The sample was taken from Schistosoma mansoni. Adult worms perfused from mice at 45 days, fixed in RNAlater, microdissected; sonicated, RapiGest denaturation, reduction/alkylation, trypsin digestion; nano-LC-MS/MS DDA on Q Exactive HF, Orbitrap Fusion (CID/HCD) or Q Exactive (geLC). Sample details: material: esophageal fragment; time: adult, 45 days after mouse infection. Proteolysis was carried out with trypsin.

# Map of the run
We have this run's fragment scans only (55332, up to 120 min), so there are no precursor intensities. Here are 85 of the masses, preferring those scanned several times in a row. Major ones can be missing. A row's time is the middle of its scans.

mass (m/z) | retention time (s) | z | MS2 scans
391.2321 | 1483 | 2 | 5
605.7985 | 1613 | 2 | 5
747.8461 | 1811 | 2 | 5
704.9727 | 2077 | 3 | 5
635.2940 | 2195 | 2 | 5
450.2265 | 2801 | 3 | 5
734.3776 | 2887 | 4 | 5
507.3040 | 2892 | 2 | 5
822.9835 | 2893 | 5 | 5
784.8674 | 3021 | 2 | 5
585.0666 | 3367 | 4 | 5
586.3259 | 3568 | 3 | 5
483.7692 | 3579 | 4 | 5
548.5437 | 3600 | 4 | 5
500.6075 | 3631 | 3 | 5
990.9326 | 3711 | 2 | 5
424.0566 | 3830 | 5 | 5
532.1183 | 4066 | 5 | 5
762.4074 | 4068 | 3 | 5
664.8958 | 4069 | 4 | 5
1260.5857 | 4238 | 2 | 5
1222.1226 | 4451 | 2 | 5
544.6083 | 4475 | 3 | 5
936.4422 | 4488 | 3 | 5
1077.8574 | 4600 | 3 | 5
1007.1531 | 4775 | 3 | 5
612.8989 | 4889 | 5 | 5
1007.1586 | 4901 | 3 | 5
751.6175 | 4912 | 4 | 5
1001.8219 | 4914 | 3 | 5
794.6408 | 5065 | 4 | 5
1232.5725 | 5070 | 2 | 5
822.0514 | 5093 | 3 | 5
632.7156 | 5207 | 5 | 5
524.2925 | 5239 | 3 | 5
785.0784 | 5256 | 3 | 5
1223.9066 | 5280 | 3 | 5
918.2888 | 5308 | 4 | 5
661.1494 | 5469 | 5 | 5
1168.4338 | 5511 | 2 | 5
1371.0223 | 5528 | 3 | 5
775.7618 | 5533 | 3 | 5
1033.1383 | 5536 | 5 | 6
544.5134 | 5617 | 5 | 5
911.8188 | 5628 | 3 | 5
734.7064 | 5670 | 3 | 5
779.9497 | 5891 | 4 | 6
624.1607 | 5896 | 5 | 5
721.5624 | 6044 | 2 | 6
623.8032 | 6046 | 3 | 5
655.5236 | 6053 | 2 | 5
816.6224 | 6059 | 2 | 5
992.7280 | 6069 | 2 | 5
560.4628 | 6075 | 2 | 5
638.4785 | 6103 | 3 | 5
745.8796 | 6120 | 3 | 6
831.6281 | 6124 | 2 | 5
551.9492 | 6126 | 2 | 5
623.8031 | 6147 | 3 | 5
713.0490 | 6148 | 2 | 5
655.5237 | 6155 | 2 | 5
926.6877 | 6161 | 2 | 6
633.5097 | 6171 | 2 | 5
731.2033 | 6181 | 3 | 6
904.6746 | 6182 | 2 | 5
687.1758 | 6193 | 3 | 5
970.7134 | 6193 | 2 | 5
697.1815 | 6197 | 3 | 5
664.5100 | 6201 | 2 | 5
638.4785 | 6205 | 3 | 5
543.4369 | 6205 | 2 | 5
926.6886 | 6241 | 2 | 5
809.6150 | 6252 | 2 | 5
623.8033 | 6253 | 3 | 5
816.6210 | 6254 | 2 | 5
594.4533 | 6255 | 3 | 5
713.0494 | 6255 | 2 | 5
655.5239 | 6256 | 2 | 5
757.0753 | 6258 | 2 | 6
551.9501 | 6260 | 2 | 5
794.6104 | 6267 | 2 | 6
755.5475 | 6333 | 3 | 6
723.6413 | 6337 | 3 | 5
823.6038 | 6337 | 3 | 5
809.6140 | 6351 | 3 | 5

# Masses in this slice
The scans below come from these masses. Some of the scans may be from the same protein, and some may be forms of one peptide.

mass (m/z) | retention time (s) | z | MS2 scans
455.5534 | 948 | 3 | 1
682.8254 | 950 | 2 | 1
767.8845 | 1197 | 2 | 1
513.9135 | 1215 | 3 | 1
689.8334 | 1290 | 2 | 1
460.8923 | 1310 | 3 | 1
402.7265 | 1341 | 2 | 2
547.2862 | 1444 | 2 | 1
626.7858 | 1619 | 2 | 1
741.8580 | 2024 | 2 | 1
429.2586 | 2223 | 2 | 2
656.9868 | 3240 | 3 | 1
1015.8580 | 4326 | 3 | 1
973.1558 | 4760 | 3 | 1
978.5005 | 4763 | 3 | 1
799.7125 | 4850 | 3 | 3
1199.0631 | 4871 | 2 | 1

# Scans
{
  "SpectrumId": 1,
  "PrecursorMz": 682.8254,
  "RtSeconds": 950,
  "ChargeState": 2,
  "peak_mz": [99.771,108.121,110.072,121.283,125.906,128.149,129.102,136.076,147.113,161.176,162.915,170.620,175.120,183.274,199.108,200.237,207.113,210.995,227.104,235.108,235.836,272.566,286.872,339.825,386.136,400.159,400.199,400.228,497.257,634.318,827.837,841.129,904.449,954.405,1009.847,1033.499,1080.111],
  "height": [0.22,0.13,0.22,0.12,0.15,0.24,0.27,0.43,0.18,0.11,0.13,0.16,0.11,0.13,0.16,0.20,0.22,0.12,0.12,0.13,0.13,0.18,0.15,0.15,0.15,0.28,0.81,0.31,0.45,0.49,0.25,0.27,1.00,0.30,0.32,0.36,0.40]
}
Leading candidate: YAPEGNVHHQGR
Chance of being right: 99%
Other candidates: n/a
Annotation: Imm-H = 110.072, Imm-Y = 136.076, y1 = 175.120, a2 = 207.113, b2 = 235.108, y4 = 497.257, y5 = 634.318, y8 = 904.449, y9 = 1033.499

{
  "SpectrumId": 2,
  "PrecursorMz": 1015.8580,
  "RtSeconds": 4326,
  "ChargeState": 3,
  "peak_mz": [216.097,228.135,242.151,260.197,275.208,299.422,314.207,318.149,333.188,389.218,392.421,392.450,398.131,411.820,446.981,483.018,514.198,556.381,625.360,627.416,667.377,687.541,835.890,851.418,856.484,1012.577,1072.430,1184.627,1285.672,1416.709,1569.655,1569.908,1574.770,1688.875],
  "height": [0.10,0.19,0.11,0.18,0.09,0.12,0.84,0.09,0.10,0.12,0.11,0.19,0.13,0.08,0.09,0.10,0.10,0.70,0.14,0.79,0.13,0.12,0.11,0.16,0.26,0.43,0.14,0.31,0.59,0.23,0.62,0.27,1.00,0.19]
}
Leading candidate: SLIVQFLQQDGEISAMTGDGVNDAPALKK
Chance of being right: 90%
Other candidates: n/a
Annotation: internal-VQ = 228.135, internal-LQ = 242.151, y2 = 275.208, b3 = 314.207, internal-QFL = 389.218, y5 = 556.381, y6 = 627.416, y8 = 856.484, y10 = 1012.577, y12 = 1184.627, y13 = 1285.672, y14 = 1416.709, y16 = 1574.770

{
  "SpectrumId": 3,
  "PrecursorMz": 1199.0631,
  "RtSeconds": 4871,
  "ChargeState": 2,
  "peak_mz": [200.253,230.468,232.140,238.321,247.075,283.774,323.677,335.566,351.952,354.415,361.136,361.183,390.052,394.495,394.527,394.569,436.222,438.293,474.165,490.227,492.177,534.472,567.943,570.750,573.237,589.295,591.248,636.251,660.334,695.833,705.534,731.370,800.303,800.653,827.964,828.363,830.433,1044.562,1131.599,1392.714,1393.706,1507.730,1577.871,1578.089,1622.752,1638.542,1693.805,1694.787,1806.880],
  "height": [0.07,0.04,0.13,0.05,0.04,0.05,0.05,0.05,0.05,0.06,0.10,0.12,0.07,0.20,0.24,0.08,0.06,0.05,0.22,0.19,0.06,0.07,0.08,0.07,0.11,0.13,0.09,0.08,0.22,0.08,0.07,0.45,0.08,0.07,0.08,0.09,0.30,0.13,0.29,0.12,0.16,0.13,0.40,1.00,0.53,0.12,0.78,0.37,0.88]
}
Leading candidate: SASDMVLADDNFSTIVAAVEEGR
Chance of being right: 99%
Other candidates: n/a
Annotation: y2 = 232.140, internal-DM = 247.075, b4 = 361.136, y3 = 361.183, b5-18 = 474.165, y4 = 490.227, b5 = 492.177, b6-18 = 573.237, y5 = 589.295, b6 = 591.248, y6 = 660.334, y7 = 731.370, y8 = 830.433, y10 = 1044.562, y11 = 1131.599, y13 = 1392.714, y13 iso1 = 1393.706, y14 = 1507.730, y15 = 1622.752, y16 = 1693.805, y17 = 1806.880

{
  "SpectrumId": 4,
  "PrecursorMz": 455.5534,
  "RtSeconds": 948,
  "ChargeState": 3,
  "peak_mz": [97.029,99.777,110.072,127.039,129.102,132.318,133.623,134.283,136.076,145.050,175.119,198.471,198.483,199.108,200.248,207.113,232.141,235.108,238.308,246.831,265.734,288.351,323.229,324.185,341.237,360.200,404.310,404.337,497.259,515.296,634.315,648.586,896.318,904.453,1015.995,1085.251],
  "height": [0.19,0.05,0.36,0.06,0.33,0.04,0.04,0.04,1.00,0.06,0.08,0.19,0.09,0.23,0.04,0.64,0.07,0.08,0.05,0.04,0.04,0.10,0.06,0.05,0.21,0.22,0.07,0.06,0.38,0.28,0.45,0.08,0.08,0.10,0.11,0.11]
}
Same neutral mass as scan 1, in a different charge state and at about the same time. Recurring here: scan 1's b2, y1, y4, y5 and y8.
Leading candidate: YAPEGNVHHQGR
Chance of being right: 99%
Other candidates: n/a
Annotation: Imm-H = 110.072, Imm-Y = 136.076, y1 = 175.119, a2 = 207.113, y2 = 232.141, b2 = 235.108, y3 = 360.200, y4 = 497.259, y5 = 634.315, y8 = 904.453

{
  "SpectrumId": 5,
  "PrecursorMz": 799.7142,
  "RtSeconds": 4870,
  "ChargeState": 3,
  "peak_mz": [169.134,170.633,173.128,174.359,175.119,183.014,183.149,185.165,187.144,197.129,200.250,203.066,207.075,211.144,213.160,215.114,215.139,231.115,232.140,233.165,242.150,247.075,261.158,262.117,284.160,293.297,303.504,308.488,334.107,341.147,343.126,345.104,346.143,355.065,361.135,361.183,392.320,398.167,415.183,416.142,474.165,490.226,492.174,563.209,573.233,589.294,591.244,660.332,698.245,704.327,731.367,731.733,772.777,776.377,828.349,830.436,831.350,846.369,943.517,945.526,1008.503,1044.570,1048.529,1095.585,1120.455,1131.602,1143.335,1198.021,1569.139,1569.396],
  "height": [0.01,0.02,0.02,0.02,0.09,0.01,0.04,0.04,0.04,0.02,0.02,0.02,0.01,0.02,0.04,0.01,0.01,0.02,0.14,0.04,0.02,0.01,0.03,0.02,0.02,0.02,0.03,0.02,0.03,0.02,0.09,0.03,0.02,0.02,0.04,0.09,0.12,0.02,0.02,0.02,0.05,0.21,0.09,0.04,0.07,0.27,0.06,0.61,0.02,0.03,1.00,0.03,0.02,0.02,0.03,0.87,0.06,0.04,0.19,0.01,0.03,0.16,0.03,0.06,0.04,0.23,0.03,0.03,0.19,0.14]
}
Same neutral mass as scan 3, at another charge and at about the same time. Shared peaks include scan 3's y3, y4, y5, y6, y7, y8, y10 and y11.
Leading candidate: SASDMVLADDNFSTIVAAVEEGR
Chance of being right: 99%
Other candidates: n/a
Annotation: y1 = 175.119, internal-VL-28 = 185.165, internal-TI-28 = 187.144, internal-TI-18 = 197.129, internal-SD = 203.066, internal-VL = 213.160, y2-17 = 215.114, internal-TI = 215.139, internal-MV = 231.115, y2 = 232.140, internal-VAA = 242.150, internal-DM = 247.075, internal-NF = 262.117, internal-SDM = 334.107, b4-18 = 343.126, internal-DDN = 345.104, internal-DMV = 346.143, b4 = 361.135, y3 = 361.183, internal-LADD = 415.183, internal-ADDN = 416.142, b5-18 = 474.165, y4 = 490.226, b5 = 492.174, b6-18 = 573.233, y5 = 589.294, b6 = 591.244, y6 = 660.332, b7 = 704.327, y7 = 731.367, y8 = 830.436, y9 = 943.517, y10 = 1044.570, y11 = 1131.602

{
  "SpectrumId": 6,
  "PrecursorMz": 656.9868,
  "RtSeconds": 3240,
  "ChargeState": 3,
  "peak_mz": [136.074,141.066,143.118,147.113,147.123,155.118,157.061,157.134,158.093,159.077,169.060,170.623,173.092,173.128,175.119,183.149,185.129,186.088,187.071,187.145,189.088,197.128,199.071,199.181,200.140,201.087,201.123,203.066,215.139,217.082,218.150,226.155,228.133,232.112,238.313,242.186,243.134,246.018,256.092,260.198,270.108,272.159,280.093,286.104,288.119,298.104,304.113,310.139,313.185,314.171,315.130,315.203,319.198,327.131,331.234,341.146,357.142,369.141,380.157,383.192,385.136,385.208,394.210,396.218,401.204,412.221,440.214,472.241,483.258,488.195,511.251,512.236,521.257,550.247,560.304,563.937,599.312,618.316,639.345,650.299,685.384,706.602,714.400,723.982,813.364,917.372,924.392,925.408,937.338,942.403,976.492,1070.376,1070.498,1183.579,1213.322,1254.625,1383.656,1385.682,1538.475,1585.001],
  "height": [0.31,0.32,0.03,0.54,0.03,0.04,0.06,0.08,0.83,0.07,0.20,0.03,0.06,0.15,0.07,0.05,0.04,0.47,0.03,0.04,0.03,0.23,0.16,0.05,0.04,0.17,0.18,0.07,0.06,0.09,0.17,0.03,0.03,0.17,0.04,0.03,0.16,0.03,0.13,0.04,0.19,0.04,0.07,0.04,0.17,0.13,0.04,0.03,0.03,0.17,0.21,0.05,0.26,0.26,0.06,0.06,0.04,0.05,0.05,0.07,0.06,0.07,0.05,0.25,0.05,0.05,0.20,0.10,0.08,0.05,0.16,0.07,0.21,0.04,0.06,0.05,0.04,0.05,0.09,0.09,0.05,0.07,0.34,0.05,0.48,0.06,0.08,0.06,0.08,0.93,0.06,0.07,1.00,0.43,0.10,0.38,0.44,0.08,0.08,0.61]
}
Leading candidate: NAESAIEALKEYESDTAK
Chance of being right: 99%
Other candidates: n/a
Annotation: Imm-Y = 136.074, internal-SA-18 = 141.066, y1 = 147.113, internal-AI-28 = 157.134, a2 = 158.093, internal-SA = 159.077, b2-17 = 169.060, internal-TA = 173.092, internal-AI = 185.129, b2 = 186.088, internal-ES-28 = 189.088, internal-ES-18 = 199.071, y2-18 = 200.140, internal-AE = 201.087, y2-17 = 201.123, internal-SD = 203.066, internal-IE-28 = 215.139, internal-ES = 217.082, y2 = 218.150, internal-LK = 242.186, internal-IE = 243.134, internal-AES-18 = 270.108, internal-SAI = 272.159, internal-SDT-18 = 286.104, internal-AES = 288.119, b3-17 = 298.104, internal-SDT = 304.113, internal-AIE = 314.171, b3 = 315.130, y3 = 319.198, b4-17 = 385.136, internal-AIEA = 385.208, internal-ESAI = 401.204, y5 = 521.257, internal-KEYE = 550.247, y6 = 650.299, y7 = 813.364, y8-18 = 924.392, y8 = 942.403, y9 = 1070.498, y10 = 1183.579, y11 = 1254.625, y12 = 1383.656

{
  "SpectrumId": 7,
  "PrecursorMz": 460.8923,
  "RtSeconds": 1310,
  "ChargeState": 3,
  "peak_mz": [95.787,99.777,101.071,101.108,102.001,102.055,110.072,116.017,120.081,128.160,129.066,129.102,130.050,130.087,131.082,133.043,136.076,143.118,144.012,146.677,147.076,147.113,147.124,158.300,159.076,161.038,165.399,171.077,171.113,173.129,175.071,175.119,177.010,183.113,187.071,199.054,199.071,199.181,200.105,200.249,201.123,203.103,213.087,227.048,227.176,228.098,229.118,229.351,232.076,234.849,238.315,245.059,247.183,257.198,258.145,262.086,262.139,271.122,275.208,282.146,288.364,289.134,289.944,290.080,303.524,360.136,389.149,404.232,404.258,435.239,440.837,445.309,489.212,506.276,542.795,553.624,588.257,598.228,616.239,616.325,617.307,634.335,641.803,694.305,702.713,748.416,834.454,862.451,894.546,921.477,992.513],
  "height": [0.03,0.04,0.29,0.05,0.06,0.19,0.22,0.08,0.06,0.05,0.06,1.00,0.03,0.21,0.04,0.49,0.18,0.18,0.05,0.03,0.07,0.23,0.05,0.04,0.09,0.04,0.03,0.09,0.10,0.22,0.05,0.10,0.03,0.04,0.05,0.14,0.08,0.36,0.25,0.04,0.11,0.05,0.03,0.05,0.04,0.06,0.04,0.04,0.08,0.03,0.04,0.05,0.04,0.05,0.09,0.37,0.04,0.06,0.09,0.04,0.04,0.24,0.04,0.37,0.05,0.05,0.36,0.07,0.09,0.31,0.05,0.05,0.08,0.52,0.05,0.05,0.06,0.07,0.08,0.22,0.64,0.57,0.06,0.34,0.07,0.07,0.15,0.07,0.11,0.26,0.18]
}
Leading candidate: C(cam)EVASSIQAC(cam)KK
Chance of being right: 99%
Other candidates: n/a
Annotation: Imm-Q = 101.071, Imm-K = 101.108, Imm-E = 102.055, y1-18 = 129.102, y1-17 = 130.087, a1 = 133.043, y1 = 147.113, y2-18 = 257.198, internal-VAS = 258.145, a2 = 262.086, y2 = 275.208, b2 = 290.080, internal-QAC(cam) = 360.136, b3 = 389.149, y3 = 435.239, y4 = 506.276, b6-18 = 616.239, y5-17 = 617.307, y5 = 634.335, y7 = 834.454, y8 = 921.477, y9 = 992.513

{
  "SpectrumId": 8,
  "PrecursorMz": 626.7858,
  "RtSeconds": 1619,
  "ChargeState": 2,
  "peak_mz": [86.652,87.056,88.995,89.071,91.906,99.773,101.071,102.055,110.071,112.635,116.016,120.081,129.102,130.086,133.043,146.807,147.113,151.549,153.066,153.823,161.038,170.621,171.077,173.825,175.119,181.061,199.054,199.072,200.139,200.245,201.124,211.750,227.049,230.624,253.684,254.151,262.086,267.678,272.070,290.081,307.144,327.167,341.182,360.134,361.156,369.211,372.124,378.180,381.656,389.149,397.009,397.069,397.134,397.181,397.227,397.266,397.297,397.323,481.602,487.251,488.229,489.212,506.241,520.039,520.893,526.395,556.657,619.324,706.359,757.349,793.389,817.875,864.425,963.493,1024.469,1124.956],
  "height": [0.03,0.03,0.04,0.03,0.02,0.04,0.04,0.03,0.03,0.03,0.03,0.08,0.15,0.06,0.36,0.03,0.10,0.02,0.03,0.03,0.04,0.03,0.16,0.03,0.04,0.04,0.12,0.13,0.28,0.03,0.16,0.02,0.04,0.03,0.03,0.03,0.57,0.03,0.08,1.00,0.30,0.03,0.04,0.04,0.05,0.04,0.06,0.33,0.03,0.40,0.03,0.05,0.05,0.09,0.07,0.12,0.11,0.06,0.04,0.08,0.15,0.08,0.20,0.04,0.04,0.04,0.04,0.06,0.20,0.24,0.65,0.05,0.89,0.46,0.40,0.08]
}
Compared with scan 7, this peptide measures about 128.10 Da lighter. Shared peaks include scan 7's b2, b3 and y1. Shifted by that mass: that scan's y3 to 307.144 (y2 here), y4 to 378.180 (y3 here), y5 to 506.241 (y4 here), y7 to 706.359 (y6 here), y8 to 793.389 (y7 here).
Leading candidate: C(cam)EVASSIQAC(cam)K
Chance of being right: 99%
Other candidates: n/a
Annotation: Imm-Q = 101.071, Imm-E = 102.055, y1-18 = 129.102, y1-17 = 130.086, a1 = 133.043, y1 = 147.113, internal-SI = 201.124, a2 = 262.086, b2-18 = 272.070, b2 = 290.081, y2 = 307.144, internal-QAC(cam) = 360.134, a3 = 361.156, y3 = 378.180, b3 = 389.149, y4-18 = 488.229, y4-17 = 489.212, y4 = 506.241, y5 = 619.324, y6 = 706.359, y7 = 793.389, y8 = 864.425, y9 = 963.493

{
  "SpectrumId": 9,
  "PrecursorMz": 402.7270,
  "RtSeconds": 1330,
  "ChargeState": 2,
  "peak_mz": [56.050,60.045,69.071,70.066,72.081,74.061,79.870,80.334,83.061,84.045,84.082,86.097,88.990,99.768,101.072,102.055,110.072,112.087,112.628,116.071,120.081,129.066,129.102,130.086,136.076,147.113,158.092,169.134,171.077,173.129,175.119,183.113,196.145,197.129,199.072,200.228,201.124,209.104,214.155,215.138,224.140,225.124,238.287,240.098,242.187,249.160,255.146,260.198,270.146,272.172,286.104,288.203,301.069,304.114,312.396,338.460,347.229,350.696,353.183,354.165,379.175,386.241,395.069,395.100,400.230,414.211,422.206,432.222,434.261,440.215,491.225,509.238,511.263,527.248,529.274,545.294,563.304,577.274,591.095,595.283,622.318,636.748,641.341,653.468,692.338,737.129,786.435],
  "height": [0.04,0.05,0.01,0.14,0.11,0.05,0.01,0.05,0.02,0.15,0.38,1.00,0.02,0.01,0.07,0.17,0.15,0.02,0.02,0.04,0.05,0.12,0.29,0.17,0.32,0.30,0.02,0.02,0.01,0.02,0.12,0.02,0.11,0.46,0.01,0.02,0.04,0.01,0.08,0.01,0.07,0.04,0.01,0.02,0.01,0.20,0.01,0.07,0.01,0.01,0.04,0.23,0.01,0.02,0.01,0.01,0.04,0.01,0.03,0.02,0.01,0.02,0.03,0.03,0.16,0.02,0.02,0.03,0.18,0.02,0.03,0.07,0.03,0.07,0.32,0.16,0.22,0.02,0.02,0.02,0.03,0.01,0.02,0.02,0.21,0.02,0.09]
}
Leading candidate: QIESSLK
Chance of being right: 99%
Other candidates: n/a
Annotation: Imm-S = 60.045, Imm-E-18 = 84.045, Imm-K-17 = 84.082, Imm-L/I = 86.097, a1 = 101.072, Imm-E = 102.055, y1-18 = 129.102, y1-17 = 130.086, y1 = 147.113, a2 = 214.155, b2-18 = 224.140, b2-17 = 225.124, y2-18 = 242.187, y2 = 260.198, internal-ESS-18 = 286.104, internal-ESS = 304.114, y3 = 347.229, b3-18 = 353.183, b3-17 = 354.165, y4 = 434.261, b4-18 = 440.215, b5-18 = 527.248, y5-18 = 545.294, y5 = 563.304

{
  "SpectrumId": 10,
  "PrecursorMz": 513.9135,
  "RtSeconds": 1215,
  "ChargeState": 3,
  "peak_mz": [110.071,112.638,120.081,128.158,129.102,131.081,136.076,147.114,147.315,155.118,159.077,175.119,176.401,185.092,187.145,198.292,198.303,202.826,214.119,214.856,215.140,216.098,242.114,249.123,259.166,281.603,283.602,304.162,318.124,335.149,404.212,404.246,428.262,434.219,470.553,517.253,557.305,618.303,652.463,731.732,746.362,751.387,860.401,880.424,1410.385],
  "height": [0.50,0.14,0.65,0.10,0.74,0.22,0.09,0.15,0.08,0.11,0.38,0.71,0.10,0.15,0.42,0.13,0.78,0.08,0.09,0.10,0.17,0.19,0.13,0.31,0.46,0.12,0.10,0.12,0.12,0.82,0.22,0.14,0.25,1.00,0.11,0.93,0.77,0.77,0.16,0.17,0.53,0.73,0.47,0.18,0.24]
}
Leading candidate: (cam)-TGTLTTNQMTVC(cam)R
Chance of being right: 60%
Other candidates: TGTLTTNQM(cam)TVC(cam)R, probability 15%
Same sequence; the site is what is uncertain.
Annotation, taking the likeliest candidate: a1 = 131.081, b1 = 159.077, y1 = 175.119, b2 = 216.098, y2-17 = 318.124, y2 = 335.149, y3 = 434.219, y4-18 = 517.253, b7 = 746.362

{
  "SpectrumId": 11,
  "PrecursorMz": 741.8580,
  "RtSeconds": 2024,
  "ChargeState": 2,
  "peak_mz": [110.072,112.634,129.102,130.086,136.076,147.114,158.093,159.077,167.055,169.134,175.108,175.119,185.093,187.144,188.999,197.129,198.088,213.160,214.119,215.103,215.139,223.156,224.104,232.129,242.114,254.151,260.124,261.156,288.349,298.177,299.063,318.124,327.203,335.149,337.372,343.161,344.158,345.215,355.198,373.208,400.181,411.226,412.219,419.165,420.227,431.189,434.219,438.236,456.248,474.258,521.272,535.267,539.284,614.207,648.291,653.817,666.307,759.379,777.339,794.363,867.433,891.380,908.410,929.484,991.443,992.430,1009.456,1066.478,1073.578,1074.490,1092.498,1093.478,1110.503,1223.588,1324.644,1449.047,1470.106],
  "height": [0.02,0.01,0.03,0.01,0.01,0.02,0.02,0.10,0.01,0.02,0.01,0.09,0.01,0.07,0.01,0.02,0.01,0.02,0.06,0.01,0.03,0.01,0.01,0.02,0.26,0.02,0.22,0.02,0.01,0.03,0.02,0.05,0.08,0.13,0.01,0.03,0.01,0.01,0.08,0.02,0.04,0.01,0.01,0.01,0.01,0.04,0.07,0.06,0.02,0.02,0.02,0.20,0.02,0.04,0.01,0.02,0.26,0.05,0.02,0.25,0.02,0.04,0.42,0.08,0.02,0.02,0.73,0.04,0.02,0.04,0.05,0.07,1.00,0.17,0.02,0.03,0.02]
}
Leading candidate: TGTLTTNQMTVC(cam)R
Chance of being right: 99%
Other candidates: n/a
Annotation: y1-17 = 158.093, b2 = 159.077, y1 = 175.119, internal-TL-28 = 187.144, internal-TL-18 = 197.129, internal-TL = 215.139, a3 = 232.129, b3-18 = 242.114, b3 = 260.124, y2-17 = 318.124, y2 = 335.149, internal-TNQ = 344.158, a4 = 345.215, b4-18 = 355.198, b4 = 373.208, y3 = 434.219, b5-18 = 456.248, b5 = 474.258, y4 = 535.267, y5-18 = 648.291, y11-18(2+) = 653.817, y5 = 666.307, y6-17 = 777.339, y6 = 794.363, y7-17 = 891.380, y7 = 908.410, y8-18 = 991.443, y8-17 = 992.430, y8 = 1009.456, y9-18 = 1092.498, y9-17 = 1093.478, y9 = 1110.503, y10 = 1223.588, y11 = 1324.644

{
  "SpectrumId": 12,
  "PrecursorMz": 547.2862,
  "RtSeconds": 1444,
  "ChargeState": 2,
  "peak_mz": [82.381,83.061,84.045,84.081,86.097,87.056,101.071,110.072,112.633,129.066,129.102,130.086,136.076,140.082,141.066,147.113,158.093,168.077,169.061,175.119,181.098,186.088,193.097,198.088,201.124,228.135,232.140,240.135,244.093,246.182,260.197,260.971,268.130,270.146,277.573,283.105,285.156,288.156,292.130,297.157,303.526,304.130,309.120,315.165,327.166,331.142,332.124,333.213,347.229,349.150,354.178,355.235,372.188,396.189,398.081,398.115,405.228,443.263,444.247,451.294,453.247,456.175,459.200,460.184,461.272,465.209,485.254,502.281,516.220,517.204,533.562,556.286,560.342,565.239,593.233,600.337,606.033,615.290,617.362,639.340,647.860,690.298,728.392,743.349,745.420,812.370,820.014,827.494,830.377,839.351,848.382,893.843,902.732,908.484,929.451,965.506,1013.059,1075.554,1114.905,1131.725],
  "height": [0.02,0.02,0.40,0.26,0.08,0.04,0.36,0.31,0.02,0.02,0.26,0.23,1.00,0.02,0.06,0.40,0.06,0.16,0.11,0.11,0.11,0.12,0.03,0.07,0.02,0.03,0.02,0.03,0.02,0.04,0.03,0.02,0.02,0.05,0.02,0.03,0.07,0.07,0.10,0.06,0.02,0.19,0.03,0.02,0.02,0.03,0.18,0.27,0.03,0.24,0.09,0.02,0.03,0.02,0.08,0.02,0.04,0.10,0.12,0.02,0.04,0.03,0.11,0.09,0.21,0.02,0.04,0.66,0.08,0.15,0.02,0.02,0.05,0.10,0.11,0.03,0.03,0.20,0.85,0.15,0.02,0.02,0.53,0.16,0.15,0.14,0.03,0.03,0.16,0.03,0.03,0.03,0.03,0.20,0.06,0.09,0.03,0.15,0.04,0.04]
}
Leading candidate: QGYQGVQSVK
Chance of being right: 99%
Other candidates: n/a
Annotation: Imm-Q-17 = 84.045, Imm-K-17 = 84.081, a1 = 101.071, y1-18 = 129.102, y1-17 = 130.086, Imm-Y = 136.076, y1 = 147.113, a2 = 158.093, b2-18 = 168.077, b2-17 = 169.061, b2 = 186.088, internal-VQ = 228.135, y2 = 246.182, internal-QGV = 285.156, internal-YQ = 292.130, internal-VQS-18 = 297.157, internal-VQS = 315.165, b3-18 = 331.142, b3-17 = 332.124, y3 = 333.213, b3 = 349.150, internal-GVQS = 372.188, y4-18 = 443.263, y4-17 = 444.247, b4-18 = 459.200, b4-17 = 460.184, y4 = 461.272, b5-18 = 516.220, b5-17 = 517.204, y5 = 560.342, y6-17 = 600.337, b6-18 = 615.290, y6 = 617.362, y7-17 = 728.392, b7-18 = 743.349, y7 = 745.420, b8-18 = 830.377, b8 = 848.382, y8 = 908.484, b9-18 = 929.451, y9 = 965.506

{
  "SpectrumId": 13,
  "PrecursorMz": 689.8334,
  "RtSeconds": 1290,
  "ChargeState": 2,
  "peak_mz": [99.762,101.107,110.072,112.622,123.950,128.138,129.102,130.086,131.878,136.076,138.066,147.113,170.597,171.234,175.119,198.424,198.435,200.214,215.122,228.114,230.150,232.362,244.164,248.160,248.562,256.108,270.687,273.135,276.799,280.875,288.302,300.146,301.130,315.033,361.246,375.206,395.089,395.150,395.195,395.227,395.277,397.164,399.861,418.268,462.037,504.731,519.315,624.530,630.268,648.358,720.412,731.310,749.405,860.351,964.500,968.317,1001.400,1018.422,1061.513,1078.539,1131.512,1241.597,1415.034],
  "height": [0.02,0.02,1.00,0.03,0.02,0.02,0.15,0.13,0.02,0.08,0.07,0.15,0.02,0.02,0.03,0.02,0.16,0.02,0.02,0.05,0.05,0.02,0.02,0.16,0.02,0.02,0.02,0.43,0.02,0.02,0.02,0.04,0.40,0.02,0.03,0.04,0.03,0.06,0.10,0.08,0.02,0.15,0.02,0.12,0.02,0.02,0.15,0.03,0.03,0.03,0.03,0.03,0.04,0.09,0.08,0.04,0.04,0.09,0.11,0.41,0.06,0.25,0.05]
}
Leading candidate: HYNTNTETGLTK
Chance of being right: 99%
Other candidates: n/a
Annotation: Imm-K = 101.107, Imm-H = 110.072, y1-18 = 129.102, y1-17 = 130.086, Imm-Y = 136.076, y1 = 147.113, y2-18 = 230.150, y2 = 248.160, a2 = 273.135, b2 = 301.130, y3 = 361.246, y7(2+) = 375.206, b3-18 = 397.164, y4 = 418.268, y5 = 519.315, b5 = 630.268, y6 = 648.358, b6 = 731.310, y7 = 749.405, b7 = 860.351, y9 = 964.500, b9-17 = 1001.400, b9 = 1018.422, y10-17 = 1061.513, y10 = 1078.539, b10 = 1131.512, y11 = 1241.597

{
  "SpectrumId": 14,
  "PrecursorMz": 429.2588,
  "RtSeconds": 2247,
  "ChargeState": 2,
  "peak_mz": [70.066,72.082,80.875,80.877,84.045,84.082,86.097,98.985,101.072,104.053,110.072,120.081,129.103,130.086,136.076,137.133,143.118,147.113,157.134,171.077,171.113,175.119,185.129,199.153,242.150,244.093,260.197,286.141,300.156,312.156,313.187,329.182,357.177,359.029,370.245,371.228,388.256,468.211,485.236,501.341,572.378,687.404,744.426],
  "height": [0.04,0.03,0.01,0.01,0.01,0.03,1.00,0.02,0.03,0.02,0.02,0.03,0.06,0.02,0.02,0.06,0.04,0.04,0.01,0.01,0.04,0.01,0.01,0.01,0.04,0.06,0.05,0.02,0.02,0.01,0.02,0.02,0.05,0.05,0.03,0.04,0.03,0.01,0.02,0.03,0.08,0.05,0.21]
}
Leading candidate: IGDALQLK
Chance of being right: 99%
Other candidates: n/a
Annotation: Imm-Q-17 = 84.045, Imm-K-17 = 84.082, Imm-L/I = 86.097, Imm-Q = 101.072, y1-18 = 129.103, y1-17 = 130.086, a2 = 143.118, y1 = 147.113, internal-AL-28 = 157.134, b2 = 171.113, internal-AL = 185.129, internal-LQ = 242.150, internal-GDA = 244.093, y2 = 260.197, b3 = 286.141, internal-DAL = 300.156, internal-ALQ = 313.187, a4 = 329.182, b4 = 357.177, y3-18 = 370.245, y3-17 = 371.228, y3 = 388.256, y4 = 501.341, y5 = 572.378, y6 = 687.404, y7 = 744.426

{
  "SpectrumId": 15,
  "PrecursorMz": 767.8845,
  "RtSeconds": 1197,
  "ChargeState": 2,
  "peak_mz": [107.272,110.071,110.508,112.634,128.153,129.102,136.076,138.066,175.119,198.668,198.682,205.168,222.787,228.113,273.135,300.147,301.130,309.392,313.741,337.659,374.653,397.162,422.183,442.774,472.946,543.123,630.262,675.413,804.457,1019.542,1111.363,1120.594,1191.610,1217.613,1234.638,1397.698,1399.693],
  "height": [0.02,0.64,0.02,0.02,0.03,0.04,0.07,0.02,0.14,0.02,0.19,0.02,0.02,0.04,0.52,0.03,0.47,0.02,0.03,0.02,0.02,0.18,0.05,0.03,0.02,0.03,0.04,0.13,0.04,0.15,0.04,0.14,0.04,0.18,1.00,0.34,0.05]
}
Relative to scan 13, this peptide measures about 156.10 Da heavier. Recurring here: that scan's b2 and b5. Moved by the same mass: that scan's y5 to 675.413 (y6 here), y6 to 804.457 (y7 here), y9 to 1120.594 (y10 here), y10 to 1234.638 (y11 here), y11 to 1397.698 (y12 here).
Leading candidate: HYNTNTETGLTKR
Chance of being right: 99%
Other candidates: n/a
Annotation: Imm-H = 110.071, Imm-Y = 136.076, y1 = 175.119, a2 = 273.135, b2 = 301.130, b3-18 = 397.162, b5 = 630.262, y6 = 675.413, y7 = 804.457, y9 = 1019.542, y10 = 1120.594, y11-17 = 1217.613, y11 = 1234.638, y12 = 1397.698

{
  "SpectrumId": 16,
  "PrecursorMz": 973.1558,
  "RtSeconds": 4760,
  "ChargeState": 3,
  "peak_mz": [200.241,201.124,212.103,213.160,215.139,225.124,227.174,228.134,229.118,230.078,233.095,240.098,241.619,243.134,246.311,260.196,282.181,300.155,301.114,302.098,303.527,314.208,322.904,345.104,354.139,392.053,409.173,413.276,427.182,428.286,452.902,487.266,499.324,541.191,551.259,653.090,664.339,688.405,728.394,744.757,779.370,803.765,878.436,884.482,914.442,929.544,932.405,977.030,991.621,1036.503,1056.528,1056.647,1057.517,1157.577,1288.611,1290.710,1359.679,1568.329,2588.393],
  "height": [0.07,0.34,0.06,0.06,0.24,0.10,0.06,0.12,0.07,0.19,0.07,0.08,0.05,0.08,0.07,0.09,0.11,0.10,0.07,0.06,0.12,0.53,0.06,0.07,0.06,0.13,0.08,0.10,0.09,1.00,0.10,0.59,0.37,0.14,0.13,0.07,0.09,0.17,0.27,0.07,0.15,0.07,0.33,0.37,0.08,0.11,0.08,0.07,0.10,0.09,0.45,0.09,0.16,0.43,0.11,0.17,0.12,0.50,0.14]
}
Compared with scan 2, the neutral mass is about 128.11 Da lighter. Shared peaks include scan 2's b3. Shifted by that mass: that scan's y8 to 728.394 (y7 here), y10 to 884.482 (y9 here), y12 to 1056.528 (y11 here), y13 to 1157.577 (y12 here), y14 to 1288.611 (y13 here).
Leading candidate: SLIVQFLQQDGEISAMTGDGVNDAPALK
Chance of being right: 99%
Other candidates: n/a
Annotation: b2 = 201.124, internal-IV = 213.160, internal-EI-28 = 215.139, internal-EI-18 = 225.124, internal-LI = 227.174, internal-VQ = 228.134, internal-ND = 230.078, internal-MT = 233.095, internal-EI = 243.134, y2 = 260.196, internal-PAL = 282.181, internal-GEI = 300.155, internal-QDG = 301.114, internal-DGE = 302.098, b3 = 314.208, b4 = 413.276, y4 = 428.286, y5 = 499.324, b6 = 688.405, y7 = 728.394, y9 = 884.482, b8 = 929.544, y11 = 1056.528, y12 = 1157.577, y13 = 1288.611

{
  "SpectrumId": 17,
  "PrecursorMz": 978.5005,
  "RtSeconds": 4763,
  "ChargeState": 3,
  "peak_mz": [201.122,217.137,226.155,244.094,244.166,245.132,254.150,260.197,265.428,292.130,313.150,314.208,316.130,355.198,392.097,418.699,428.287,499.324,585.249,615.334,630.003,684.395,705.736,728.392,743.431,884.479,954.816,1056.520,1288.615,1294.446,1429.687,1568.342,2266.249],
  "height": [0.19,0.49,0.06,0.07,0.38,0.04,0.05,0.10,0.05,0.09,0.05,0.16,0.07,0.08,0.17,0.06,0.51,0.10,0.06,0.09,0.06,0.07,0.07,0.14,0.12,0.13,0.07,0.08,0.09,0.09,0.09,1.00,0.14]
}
Relative to scan 16, this peptide measures about 16.03 Da heavier. Recurring here: scan 16's b2, b3, y2, y4, y5, y7, y9 and y11.
Leading candidate: SLIVQFLQQDGEISAM(ox)TGDGVNDAPALK
Chance of being right: 90%
Other candidates: n/a
Annotation: b2 = 201.122, y2 = 260.197, b3 = 314.208, y4 = 428.287, y5 = 499.324, y7 = 728.392, y9 = 884.479, y11 = 1056.520

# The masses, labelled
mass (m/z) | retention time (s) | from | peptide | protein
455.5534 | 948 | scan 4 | YAPEGNVHHQGR | SMA1
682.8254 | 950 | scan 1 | YAPEGNVHHQGR | SMA1
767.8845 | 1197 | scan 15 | HYNTNTETGLTKR | SMA1
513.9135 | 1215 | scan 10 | (cam)-TGTLTTNQMTVC(cam)R (uncertain) | SMA1, if the peptide is right
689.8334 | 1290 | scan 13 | HYNTNTETGLTK | SMA1
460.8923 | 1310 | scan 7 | C(cam)EVASSIQAC(cam)KK | SMA1
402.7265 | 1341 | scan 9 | QIESSLK | SMA1
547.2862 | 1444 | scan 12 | QGYQGVQSVK | SMA1
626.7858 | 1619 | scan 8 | C(cam)EVASSIQAC(cam)K | SMA1
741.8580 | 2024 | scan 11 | TGTLTTNQMTVC(cam)R | SMA1
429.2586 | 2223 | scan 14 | IGDALQLK | SMA1
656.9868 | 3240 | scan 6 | NAESAIEALKEYESDTAK | SMA1
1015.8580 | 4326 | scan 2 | SLIVQFLQQDGEISAMTGDGVNDAPALKK | SMA1
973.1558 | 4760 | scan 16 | SLIVQFLQQDGEISAMTGDGVNDAPALK | SMA1
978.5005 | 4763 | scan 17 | SLIVQFLQQDGEISAM(ox)TGDGVNDAPALK | SMA1
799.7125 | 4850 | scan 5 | SASDMVLADDNFSTIVAAVEEGR | SMA1
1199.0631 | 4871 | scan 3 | SASDMVLADDNFSTIVAAVEEGR | SMA1

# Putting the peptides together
- Scans 1, 2, 3, 4, 5, 6, 7, 8, 9, 11, 12, 13, 14, 15, 16 and 17: 13 peptides of Calcium-transporting ATPase (SMA1, Q27779). These scans cover residues 16-35, 112-129, 133-142, 354-366, 376-383, 394-405, 607-618, 687-715 and 731-753 of its 1022 residues. Scan 10 may belong here too.